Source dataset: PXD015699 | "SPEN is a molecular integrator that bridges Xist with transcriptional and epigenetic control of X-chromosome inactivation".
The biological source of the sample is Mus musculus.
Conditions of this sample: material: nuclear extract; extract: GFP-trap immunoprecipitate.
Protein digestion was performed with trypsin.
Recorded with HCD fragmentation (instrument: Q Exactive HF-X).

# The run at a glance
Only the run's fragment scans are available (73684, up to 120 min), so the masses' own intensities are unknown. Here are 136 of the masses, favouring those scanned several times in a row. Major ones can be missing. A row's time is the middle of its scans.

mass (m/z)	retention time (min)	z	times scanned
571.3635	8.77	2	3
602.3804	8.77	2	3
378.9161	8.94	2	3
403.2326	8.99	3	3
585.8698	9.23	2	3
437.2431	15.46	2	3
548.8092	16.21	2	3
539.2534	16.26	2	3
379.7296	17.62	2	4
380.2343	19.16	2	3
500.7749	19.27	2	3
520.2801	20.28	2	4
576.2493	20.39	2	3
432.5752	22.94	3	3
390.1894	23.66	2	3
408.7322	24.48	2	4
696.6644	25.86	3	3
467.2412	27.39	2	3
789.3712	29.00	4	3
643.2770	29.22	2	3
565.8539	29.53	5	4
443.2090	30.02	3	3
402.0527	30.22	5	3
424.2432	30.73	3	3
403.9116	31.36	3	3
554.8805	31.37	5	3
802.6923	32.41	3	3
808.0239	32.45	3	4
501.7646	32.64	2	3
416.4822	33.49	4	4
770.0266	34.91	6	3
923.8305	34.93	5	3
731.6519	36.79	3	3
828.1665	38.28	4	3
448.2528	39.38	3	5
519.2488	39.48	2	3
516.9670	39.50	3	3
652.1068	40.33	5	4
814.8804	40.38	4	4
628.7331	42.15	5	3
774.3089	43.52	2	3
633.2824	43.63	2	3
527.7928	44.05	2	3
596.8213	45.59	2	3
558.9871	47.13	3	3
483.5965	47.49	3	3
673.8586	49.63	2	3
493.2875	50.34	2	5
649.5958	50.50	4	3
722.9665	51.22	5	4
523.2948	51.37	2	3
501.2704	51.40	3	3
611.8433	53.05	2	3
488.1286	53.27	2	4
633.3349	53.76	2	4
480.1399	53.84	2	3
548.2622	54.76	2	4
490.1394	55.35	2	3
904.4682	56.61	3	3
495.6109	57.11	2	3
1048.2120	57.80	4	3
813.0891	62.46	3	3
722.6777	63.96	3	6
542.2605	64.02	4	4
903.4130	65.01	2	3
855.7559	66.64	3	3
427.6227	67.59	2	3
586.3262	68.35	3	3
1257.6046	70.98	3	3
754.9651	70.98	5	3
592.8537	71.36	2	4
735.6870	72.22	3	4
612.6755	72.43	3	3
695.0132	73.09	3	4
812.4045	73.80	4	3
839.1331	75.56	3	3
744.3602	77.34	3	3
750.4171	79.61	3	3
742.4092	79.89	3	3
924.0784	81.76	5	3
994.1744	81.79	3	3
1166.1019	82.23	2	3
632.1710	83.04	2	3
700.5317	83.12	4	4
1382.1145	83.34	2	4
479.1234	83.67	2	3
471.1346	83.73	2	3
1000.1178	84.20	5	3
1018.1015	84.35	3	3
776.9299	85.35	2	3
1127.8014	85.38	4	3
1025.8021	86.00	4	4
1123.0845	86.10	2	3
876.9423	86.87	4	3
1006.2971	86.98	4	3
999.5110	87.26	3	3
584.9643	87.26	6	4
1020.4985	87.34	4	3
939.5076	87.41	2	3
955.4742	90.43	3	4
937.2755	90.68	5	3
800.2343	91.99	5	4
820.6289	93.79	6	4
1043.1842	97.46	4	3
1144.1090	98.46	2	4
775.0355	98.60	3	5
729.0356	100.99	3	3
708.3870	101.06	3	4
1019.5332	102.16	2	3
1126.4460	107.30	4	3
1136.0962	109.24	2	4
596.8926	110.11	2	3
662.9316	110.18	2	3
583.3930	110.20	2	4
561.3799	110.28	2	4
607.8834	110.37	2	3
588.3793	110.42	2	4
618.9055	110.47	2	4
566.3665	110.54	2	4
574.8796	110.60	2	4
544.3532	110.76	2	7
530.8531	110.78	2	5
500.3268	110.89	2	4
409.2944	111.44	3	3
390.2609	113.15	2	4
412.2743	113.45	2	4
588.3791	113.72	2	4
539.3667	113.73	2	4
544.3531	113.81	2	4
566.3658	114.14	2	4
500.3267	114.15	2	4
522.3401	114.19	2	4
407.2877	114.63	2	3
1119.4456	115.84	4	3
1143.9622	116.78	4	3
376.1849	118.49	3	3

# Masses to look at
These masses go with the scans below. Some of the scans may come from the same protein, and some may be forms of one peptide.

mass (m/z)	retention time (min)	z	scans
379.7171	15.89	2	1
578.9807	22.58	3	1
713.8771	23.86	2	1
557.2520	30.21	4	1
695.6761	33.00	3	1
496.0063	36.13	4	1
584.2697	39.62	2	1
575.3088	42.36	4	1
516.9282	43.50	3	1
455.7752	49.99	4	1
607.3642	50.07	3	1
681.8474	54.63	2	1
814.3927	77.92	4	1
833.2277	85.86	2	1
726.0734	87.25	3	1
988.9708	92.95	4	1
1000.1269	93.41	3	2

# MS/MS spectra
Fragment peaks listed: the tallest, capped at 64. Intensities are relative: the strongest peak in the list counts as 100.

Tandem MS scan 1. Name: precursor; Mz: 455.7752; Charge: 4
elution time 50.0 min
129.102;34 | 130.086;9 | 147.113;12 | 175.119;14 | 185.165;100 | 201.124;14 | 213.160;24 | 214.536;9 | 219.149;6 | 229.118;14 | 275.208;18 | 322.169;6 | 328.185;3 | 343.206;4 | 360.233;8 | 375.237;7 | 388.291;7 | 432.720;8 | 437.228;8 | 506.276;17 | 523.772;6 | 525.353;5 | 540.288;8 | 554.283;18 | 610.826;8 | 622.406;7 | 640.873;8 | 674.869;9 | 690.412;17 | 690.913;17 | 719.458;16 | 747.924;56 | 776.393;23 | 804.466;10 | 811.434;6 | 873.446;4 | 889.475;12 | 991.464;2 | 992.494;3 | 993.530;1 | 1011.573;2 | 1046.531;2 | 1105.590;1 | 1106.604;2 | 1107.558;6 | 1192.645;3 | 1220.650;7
Match: LVIDVIRYEPPHIKK
Match probability: 0.99
Peaks accounted for: y1 at 147.113 | y2 at 275.208 | y3 at 388.291 | y4 at 525.353 | y5 at 622.406 | y6 at 719.458 | y6^2+ at 360.233 | y8 at 1011.573 | y10^2+ at 640.873 | y11^2+ at 690.412 | y12^2+ at 747.924 | y13^2+ at 804.466 | b2 at 213.160 | y1-18 at 129.102 | y1-17 at 130.086 | a2 at 185.165 | int ID-28 at 201.124 | int ID at 229.118 | int VID at 328.185 | y11^2+ iso1 at 690.913

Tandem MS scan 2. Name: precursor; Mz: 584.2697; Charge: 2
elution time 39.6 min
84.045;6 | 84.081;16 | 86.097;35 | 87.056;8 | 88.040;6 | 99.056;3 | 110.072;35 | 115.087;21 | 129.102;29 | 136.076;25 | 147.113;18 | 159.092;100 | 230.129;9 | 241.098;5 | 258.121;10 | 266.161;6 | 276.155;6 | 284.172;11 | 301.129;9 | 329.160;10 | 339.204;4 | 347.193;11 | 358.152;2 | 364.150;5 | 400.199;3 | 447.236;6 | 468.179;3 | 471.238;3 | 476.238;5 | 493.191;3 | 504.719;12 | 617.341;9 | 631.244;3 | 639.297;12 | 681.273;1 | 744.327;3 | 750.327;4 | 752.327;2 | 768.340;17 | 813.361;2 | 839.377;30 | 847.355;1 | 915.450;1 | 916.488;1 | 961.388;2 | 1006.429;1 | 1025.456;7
Match: AAWAEYEAEK
Match probability: 0.99
Peaks accounted for: y1 at 147.113 | y2 at 276.155 | y3 at 347.193 | y4 at 476.238 | y5 at 639.297 | y6 at 768.340 | y7 at 839.377 | y8 at 1025.456 | b3 at 329.160 | b4 at 400.199 | y1-18 at 129.102 | y6-18 at 750.327 | y8-17^2+ at 504.719 | a2 at 115.087 | int AW-28 at 230.129 | int AW at 258.121 | int AEY at 364.150 | int AEYE at 493.191 | immonium E-18 at 84.045 | immonium K-17 at 84.081 | immonium Y at 136.076 | immonium W at 159.092

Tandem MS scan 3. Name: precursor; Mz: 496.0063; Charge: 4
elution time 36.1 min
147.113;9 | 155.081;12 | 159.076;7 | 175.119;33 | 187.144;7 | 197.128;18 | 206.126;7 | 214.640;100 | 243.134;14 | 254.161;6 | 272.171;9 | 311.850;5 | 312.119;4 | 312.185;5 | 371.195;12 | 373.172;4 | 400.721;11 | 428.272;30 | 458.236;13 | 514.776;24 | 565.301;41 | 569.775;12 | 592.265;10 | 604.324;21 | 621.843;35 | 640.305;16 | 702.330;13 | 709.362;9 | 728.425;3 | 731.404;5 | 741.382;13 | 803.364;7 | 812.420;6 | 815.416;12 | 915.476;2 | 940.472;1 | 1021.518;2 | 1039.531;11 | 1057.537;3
Match: EAELRQVQSQAHGLQMR
Match probability: 0.90
Peaks accounted for: y1 at 175.119 | y5 at 604.324 | y6 at 741.382 | y6^2+ at 371.195 | y7 at 812.420 | y8 at 940.472 | y10-17^2+ at 569.775 | b3-18 at 312.119 | b6-18 at 709.362

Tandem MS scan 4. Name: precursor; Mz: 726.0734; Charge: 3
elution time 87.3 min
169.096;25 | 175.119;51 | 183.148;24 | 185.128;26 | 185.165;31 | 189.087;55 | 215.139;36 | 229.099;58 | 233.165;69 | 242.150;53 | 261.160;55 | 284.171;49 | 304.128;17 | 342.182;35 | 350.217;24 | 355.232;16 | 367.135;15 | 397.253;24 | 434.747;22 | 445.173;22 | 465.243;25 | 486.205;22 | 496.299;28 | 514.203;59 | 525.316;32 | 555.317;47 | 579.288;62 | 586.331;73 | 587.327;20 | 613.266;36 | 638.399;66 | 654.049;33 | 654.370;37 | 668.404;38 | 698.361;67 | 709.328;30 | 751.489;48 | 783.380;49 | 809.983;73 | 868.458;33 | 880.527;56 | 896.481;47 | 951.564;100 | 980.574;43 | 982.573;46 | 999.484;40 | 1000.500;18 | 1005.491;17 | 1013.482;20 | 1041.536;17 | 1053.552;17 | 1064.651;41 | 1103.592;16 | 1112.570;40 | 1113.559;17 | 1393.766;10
Match: DTPMLPKDTILAELLQIHK
Match probability: 0.99
Peaks accounted for: y2 at 284.171 | y3 at 397.253 | y4 at 525.316 | y5 at 638.399 | y6 at 751.489 | y7 at 880.527 | y8 at 951.564 | y9 at 1064.651 | y14^2+ at 809.983 | y17^2+ at 980.574 | y17^3+ at 654.049 | b4 at 445.173 | b9 at 999.484 | b10 at 1112.570 | a2 at 189.087 | int LLQ at 355.232 | int PKDTI at 555.317 | int PKDTIL at 668.404

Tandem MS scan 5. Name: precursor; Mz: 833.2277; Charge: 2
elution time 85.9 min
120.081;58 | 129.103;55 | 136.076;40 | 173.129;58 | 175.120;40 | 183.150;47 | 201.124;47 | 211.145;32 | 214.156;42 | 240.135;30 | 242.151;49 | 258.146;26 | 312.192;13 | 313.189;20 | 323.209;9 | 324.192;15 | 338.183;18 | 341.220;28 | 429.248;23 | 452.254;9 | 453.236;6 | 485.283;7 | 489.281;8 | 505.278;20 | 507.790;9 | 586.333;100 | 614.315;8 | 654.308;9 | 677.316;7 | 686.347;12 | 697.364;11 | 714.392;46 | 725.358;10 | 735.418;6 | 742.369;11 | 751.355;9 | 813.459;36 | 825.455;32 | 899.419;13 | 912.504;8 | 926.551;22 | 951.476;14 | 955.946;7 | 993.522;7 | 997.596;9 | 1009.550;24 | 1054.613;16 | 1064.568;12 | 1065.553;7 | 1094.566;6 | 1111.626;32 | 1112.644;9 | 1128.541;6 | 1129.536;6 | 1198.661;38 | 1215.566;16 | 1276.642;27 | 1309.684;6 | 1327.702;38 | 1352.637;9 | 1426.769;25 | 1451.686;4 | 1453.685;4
Match: no reliable match

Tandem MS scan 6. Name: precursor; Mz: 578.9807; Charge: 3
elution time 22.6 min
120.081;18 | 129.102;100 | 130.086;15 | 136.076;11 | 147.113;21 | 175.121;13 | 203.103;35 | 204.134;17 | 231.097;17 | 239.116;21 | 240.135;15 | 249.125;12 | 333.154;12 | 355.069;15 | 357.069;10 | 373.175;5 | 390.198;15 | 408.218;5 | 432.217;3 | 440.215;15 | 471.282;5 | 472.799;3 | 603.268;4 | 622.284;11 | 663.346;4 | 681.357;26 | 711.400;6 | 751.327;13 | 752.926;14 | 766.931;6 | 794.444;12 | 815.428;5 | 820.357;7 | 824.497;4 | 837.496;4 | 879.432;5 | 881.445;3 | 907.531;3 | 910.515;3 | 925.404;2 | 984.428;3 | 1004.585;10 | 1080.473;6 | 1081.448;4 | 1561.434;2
Match: TEDKEKPLIYKGEGK
Match probability: 0.99
Peaks accounted for: y1 at 147.113 | y2 at 204.134 | y4 at 390.198 | y6 at 681.357 | y7 at 794.444 | y8 at 907.531 | y9 at 1004.585 | y13^2+ at 752.926 | b2 at 231.097 | b5 at 603.268 | y1-18 at 129.102 | y1-17 at 130.086 | y4-17 at 373.175 | y6-18 at 663.346 | a2 at 203.103 | immonium Y at 136.076

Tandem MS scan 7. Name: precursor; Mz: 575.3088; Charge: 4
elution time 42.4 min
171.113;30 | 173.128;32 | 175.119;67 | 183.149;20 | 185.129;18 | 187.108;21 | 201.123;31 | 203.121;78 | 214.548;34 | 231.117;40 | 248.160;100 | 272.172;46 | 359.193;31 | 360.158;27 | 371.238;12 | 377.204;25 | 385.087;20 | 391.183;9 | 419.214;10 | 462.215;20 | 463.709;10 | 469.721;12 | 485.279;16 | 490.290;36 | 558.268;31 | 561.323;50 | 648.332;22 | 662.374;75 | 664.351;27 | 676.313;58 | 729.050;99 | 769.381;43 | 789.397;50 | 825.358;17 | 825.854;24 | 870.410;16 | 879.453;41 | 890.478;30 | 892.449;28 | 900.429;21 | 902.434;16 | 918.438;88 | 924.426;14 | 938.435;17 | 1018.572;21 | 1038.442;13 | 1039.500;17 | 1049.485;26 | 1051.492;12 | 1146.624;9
Match: LGGANKEMTHLQKEVTAIETK
Match probability: 0.99
Peaks accounted for: y2 at 248.160 | y3 at 377.204 | y4 at 490.290 | y5 at 561.323 | y6 at 662.374 | y8 at 890.478 | y9 at 1018.572 | y10 at 1146.624 | y15^2+ at 879.453 | y20^3+ at 729.050 | b2 at 171.113 | b9 at 902.434 | b10 at 1039.500 | b14^2+ at 769.381 | y3-18 at 359.193

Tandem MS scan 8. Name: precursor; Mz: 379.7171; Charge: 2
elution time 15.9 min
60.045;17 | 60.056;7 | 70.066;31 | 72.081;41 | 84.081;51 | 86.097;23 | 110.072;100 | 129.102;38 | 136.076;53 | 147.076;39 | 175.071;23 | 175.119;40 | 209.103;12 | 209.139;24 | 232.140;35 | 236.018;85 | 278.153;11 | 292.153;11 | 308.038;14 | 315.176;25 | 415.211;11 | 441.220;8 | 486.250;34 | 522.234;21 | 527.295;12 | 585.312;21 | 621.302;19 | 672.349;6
Match: none found

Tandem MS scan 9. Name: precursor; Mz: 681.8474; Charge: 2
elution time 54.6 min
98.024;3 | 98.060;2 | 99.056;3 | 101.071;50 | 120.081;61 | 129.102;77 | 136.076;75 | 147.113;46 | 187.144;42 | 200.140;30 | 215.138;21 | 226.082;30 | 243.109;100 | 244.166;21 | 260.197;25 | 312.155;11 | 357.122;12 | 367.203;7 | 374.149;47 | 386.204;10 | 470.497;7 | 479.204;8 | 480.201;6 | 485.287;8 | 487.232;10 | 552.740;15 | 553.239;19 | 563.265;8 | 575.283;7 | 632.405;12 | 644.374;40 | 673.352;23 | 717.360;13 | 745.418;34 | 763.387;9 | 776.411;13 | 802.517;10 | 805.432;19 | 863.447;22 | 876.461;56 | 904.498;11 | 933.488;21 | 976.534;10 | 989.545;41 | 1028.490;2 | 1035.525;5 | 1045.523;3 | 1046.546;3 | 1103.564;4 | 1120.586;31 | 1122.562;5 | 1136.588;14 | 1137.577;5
Match: NQMLMTPTLASR
Match probability: 0.90
Peaks accounted for: y6 at 644.374 | y7 at 745.418 | y8 at 876.461 | y9 at 989.545 | y10 at 1120.586 | b2 at 243.109 | b3 at 374.149 | b4 at 487.232 | y10-17 at 1103.564 | b2-17 at 226.082 | b3-17 at 357.122 | immonium Q at 101.071

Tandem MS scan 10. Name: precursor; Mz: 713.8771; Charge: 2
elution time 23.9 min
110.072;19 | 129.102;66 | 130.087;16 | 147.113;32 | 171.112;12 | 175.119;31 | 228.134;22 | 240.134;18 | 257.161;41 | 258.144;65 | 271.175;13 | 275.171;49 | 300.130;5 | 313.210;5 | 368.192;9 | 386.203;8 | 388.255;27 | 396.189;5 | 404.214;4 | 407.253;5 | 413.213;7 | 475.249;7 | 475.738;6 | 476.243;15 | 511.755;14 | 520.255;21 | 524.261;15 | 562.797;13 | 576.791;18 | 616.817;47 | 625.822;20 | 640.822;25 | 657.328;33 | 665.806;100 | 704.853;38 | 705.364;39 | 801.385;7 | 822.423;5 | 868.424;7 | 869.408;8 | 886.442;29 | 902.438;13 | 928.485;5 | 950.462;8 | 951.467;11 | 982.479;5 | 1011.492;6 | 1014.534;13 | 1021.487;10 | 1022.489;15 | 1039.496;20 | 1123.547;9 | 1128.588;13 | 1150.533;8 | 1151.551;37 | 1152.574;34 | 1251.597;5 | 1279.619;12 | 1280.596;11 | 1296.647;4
Against scan 7, the neutral mass is about 871.47 Da lighter. The peaks in common include that scan's b2, b9 and b10.
Match: LGGANKEMTHLQK
Match probability: 0.99
Peaks accounted for: y1 at 147.113 | y2 at 275.171 | y3 at 388.255 | y7 at 886.442 | y8 at 1014.534 | y9 at 1128.588 | y12^2+ at 657.328 | b2 at 171.112 | b3 at 228.134 | b5 at 413.213 | b8 at 801.385 | b9 at 902.438 | b10 at 1039.496 | b10^2+ at 520.255 | b11 at 1152.574 | b11^2+ at 576.791 | b12^2+ at 640.822 | y1-18 at 129.102 | y1-17 at 130.087 | y2-18 at 257.161 | y2-17 at 258.144 | y7-18 at 868.424 | y7-17 at 869.408 | y12-17 at 1296.647 | b5-17 at 396.189 | b10-18 at 1021.487 | prec-17^2+ at 705.364 | int GGAN at 300.130 | immonium H at 110.072
Likely also present: RLHGLDEEAEQK/2 at m/z 712.86, with y3 at 404.214 | b3 at 407.253 | y4 at 475.249 | b8 at 950.462

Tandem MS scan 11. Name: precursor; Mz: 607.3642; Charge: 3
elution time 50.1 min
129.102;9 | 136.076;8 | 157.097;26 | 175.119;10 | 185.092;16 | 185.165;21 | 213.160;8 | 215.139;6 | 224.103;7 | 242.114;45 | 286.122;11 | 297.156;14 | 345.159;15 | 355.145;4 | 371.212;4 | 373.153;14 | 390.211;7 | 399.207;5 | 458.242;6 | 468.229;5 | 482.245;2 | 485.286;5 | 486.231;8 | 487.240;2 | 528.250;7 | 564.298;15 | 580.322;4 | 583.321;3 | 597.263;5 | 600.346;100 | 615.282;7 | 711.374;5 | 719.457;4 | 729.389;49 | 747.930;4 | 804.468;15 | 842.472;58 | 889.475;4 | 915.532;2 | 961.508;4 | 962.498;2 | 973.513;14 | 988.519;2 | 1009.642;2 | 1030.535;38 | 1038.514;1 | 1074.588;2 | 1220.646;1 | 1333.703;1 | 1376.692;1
Same neutral mass as scan 1, at another charge and at about the same time. Recurring here: that scan's b2, y6, y12^2+ and y13^2+.
Match: LVIDVIRYEPPHIKK
Match probability: 0.60
Peaks accounted for: y6 at 719.457 | y12^2+ at 747.930 | y13^2+ at 804.468 | b2 at 213.160 | y1-18 at 129.102 | a2 at 185.165 | immonium Y at 136.076

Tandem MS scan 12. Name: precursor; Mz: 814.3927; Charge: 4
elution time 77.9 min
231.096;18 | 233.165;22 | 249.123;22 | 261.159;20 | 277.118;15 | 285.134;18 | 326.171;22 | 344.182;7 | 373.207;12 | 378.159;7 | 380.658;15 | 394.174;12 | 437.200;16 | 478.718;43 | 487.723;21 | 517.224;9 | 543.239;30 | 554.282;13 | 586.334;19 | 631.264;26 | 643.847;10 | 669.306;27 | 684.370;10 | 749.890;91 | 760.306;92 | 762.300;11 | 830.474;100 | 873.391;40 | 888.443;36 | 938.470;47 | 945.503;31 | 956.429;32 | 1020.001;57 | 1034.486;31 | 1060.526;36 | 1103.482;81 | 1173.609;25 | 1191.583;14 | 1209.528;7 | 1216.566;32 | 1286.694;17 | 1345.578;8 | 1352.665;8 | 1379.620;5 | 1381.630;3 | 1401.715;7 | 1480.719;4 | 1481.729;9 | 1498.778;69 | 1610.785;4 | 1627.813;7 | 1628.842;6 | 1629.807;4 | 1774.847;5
Match: HFTMNELTELYTFEPDLLDDPNSEKKK
Match probability: 0.99
Peaks accounted for: y7 at 830.474 | y8 at 945.503 | y9 at 1060.526 | y10 at 1173.609 | y11 at 1286.694 | y11^2+ at 643.847 | y12 at 1401.715 | y13 at 1498.778 | y13^2+ at 749.890 | y14 at 1627.813 | y16^2+ at 938.470 | y17^2+ at 1020.001 | y20^2+ at 1191.583 | b2 at 285.134 | b4 at 517.224 | b5 at 631.264 | b6 at 760.306 | b6^2+ at 380.658 | b7 at 873.391 | b7^2+ at 437.200 | b8^2+ at 487.723 | b9 at 1103.482 | b10 at 1216.566 | b11 at 1379.620 | y14-17 at 1610.785 | b8-18 at 956.429 | b8-18^2+ at 478.718 | b9-18^2+ at 543.239 | int TE at 231.096 | int FT at 249.123 | int FE at 277.118 | int PDL at 326.171 | int ELT at 344.182 | int PDLLD at 554.282 | int PDLLDD at 669.306 | int PNSEKK at 684.370

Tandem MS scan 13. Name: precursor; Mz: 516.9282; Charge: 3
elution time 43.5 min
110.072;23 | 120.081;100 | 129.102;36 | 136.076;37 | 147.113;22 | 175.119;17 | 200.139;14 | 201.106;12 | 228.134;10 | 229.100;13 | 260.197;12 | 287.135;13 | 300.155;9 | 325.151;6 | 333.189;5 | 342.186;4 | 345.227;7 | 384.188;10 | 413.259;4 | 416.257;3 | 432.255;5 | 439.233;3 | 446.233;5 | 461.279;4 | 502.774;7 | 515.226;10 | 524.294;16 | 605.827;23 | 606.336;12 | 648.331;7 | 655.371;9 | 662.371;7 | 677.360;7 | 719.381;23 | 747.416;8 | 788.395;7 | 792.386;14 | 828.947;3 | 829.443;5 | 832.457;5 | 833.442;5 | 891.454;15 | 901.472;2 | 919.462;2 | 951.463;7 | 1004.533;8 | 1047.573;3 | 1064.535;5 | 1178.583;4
Match: NMDAIIVDSEKTGR
Match probability: 0.90
Peaks accounted for: y1 at 175.119 | y3 at 333.189 | y4 at 461.279 | y6 at 677.360 | y7 at 792.386 | y8 at 891.454 | y8^2+ at 446.233 | y9 at 1004.533 | y9^2+ at 502.774

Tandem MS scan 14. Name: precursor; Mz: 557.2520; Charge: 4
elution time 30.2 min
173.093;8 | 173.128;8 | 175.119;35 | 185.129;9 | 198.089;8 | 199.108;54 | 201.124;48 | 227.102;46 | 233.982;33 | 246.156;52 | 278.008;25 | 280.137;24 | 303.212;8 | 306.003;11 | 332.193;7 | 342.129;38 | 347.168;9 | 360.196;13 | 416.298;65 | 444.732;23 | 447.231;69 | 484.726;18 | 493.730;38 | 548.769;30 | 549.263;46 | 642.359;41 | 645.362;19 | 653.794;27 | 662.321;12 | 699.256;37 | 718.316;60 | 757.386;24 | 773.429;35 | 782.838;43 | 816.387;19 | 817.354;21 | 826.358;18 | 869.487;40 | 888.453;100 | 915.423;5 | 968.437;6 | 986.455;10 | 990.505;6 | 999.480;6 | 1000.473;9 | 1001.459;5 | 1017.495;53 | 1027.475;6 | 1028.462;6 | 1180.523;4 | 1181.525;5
Match: ARQEFEERMEEESQSQGR
Match probability: 0.90
Peaks accounted for: y1 at 175.119 | y3 at 360.196 | y4 at 447.231 | y6 at 662.321 | b10^2+ at 653.794 | b11^2+ at 718.316 | b12^2+ at 782.838 | b13^2+ at 826.358 | b13-18^2+ at 817.354

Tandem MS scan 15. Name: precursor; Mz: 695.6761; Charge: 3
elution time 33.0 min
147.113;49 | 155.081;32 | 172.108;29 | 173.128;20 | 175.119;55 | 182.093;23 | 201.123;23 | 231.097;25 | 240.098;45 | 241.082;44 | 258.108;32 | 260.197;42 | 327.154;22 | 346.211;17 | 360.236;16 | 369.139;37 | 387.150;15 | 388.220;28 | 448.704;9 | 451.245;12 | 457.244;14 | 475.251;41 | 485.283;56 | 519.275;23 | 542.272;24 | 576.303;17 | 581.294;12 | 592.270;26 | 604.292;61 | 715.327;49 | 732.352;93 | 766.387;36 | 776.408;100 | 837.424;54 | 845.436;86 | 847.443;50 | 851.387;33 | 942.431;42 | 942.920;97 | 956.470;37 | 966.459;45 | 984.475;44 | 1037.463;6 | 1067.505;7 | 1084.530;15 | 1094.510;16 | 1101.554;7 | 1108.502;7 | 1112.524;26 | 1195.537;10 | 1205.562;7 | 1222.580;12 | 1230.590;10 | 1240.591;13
Match: EEQQRLAEQQLQEEQAK
Match probability: 0.98
Peaks accounted for: y1 at 147.113 | y3 at 346.211 | y4 at 475.251 | y5 at 604.292 | y6 at 732.352 | y7 at 845.436 | y9 at 1101.554 | y10 at 1230.590 | b3 at 387.150 | b8 at 984.475 | b9 at 1112.524 | b10 at 1240.591 | y2-17 at 201.123 | y4-18 at 457.244 | y6-17 at 715.327 | y8-17 at 956.470 | y9-17 at 1084.530 | y9-18^2+ at 542.272 | b2-18 at 241.082 | b3-18 at 369.139 | b5-18^2+ at 327.154 | b6-18 at 766.387 | b7-18 at 837.424 | b8-18 at 966.459 | b10-18 at 1222.580 | a2 at 231.097 | int EQ-18 at 240.098 | int EQ at 258.108

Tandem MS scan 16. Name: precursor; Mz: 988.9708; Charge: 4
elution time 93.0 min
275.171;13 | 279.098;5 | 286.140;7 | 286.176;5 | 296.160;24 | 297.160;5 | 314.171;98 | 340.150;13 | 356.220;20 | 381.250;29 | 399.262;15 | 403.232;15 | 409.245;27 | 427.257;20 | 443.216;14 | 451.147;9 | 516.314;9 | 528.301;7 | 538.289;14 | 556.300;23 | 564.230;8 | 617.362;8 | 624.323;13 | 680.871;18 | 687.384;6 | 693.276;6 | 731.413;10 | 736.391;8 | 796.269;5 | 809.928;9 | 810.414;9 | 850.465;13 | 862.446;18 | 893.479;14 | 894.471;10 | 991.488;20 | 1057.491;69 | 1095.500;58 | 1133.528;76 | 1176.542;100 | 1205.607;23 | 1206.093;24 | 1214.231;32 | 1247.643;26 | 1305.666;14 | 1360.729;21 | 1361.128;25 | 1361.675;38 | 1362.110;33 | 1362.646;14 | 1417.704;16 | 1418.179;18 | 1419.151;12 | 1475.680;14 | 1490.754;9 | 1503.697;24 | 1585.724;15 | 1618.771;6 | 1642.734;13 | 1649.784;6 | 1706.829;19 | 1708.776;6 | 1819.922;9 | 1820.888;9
Match: EALIEIDYGDLCEDLKDAQAEEEIKQEMNTLQQK
Match probability: 0.99
Peaks accounted for: y2 at 275.171 | y3 at 403.232 | y4 at 516.314 | y5 at 617.362 | y6 at 731.413 | y7 at 862.446 | y8 at 991.488 | y10 at 1247.643 | y10^2+ at 624.323 | y11 at 1360.729 | y11^2+ at 680.871 | y23^2+ at 1361.128 | y24^2+ at 1417.704 | y26^2+ at 1503.697 | y28^2+ at 1642.734 | y28^3+ at 1095.500 | b3 at 314.171 | b4 at 427.257 | b5 at 556.300 | b16 at 1820.888 | y12-18^2+ at 736.391 | b3-18 at 296.160 | b4-18 at 409.245 | b5-18 at 538.289 | a3 at 286.176 | a4 at 399.262 | a5 at 528.301 | int DY at 279.098 | int GDL at 286.140 | int LIE at 356.220 | int DYGD at 451.147

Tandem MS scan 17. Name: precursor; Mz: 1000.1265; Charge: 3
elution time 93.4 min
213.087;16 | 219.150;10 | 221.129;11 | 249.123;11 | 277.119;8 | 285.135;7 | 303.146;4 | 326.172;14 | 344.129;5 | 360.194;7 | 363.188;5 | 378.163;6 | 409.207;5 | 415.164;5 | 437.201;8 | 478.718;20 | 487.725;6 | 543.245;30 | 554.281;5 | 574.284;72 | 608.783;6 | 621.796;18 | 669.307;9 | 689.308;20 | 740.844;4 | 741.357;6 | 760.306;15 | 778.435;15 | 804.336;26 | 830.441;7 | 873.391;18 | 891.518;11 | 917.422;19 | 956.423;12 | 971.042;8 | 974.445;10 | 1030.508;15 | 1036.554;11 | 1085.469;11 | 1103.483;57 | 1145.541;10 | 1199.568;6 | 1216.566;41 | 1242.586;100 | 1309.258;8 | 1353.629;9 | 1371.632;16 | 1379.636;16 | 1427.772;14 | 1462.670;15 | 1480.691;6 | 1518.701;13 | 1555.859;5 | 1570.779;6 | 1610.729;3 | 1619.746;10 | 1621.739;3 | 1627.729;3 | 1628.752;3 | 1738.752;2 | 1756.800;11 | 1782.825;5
Relative to scan 12, this peptide measures about 256.18 Da lighter. Shared peaks include that scan's b2, b6, b7, b7^2+, b8^2+, b9, b10 and b11. Shifted by that mass: scan 12's y7 to 574.284 (y5 here), y8 to 689.308 (y6 here), y9 to 804.336 (y7 here), y10 to 917.422 (y8 here), y11 to 1030.508 (y9 here).
Match: HFTMNELTELYTFEPDLLDDPNSEK
Match probability: 0.99
Peaks accounted for: y3 at 363.188 | y5 at 574.284 | y6 at 689.308 | y7 at 804.336 | y8 at 917.422 | y9 at 1030.508 | y10 at 1145.541 | y11 at 1242.586 | y11^2+ at 621.796 | y12 at 1371.632 | y13 at 1518.701 | y14 at 1619.746 | y15 at 1782.825 | b2 at 285.135 | b6 at 760.306 | b7 at 873.391 | b7^2+ at 437.201 | b8 at 974.445 | b8^2+ at 487.725 | b9 at 1103.483 | b10 at 1216.566 | b10^2+ at 608.783 | b11 at 1379.636 | b12 at 1480.691 | b12^2+ at 740.844 | b13 at 1627.729 | b14 at 1756.800 | y12-18 at 1353.629 | b8-18 at 956.423 | b8-18^2+ at 478.718 | b9-18 at 1085.469 | b9-18^2+ at 543.245 | b12-18 at 1462.670 | b13-17 at 1610.729 | int PD at 213.087 | int FT-28 at 221.129 | int FT at 249.123 | int FE at 277.119 | int PDL at 326.172 | int TFE at 378.163 | int PDLLD at 554.281 | int PDLLDD at 669.307

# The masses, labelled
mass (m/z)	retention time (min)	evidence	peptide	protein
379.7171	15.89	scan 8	not assigned	-
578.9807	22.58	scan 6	TEDKEKPLIYKGEGK	Atrx
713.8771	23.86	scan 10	LGGANKEMTHLQK	Smc1a
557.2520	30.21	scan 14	ARQEFEERMEEESQSQGR	Smc1a
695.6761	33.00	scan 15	EEQQRLAEQQLQEEQAK	Incenp
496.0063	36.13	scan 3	EAELRQVQSQAHGLQMR	Smc1a
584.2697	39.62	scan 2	AAWAEYEAEK	Atrx
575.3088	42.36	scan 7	LGGANKEMTHLQKEVTAIETK	Smc1a
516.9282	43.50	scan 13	NMDAIIVDSEKTGR	Smc1a
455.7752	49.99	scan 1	LVIDVIRYEPPHIKK	Smc1a
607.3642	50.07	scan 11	LVIDVIRYEPPHIKK (uncertain)	Smc1a, if the peptide is right
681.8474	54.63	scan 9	NQMLMTPTLASR	Incenp
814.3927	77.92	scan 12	HFTMNELTELYTFEPDLLDDPNSEKKK	Atrx
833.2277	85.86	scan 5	not assigned	-
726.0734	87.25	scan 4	DTPMLPKDTILAELLQIHK	Atrx
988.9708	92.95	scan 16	EALIEIDYGDLCEDLKDAQAEEEIKQEMNTLQQK	Smc1a
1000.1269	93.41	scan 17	HFTMNELTELYTFEPDLLDDPNSEK	Atrx

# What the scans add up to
- Scans 1, 3, 7, 10, 13, 14 and 16: 7 peptides of Structural maintenance of chromosomes protein 1A (Smc1a, Q9CU62). These scans cover residues 346-363, 541-554, 593-607, 695-711, 898-918 and 976-1009 of its 1233 residues. Scan 11 may belong here too.
- Scans 2, 4, 6, 12 and 17: 5 peptides of Transcriptional regulator ATRX (Atrx, Q61687). These scans cover residues 2045-2059, 2181-2207, 2210-2228 and 2256-2265 of its 2476 residues.
- Scans 9 and 15: 2 peptides of Inner centromere protein (Incenp, Q9WU62). These scans cover residues 476-487 and 730-746 of its 880 residues.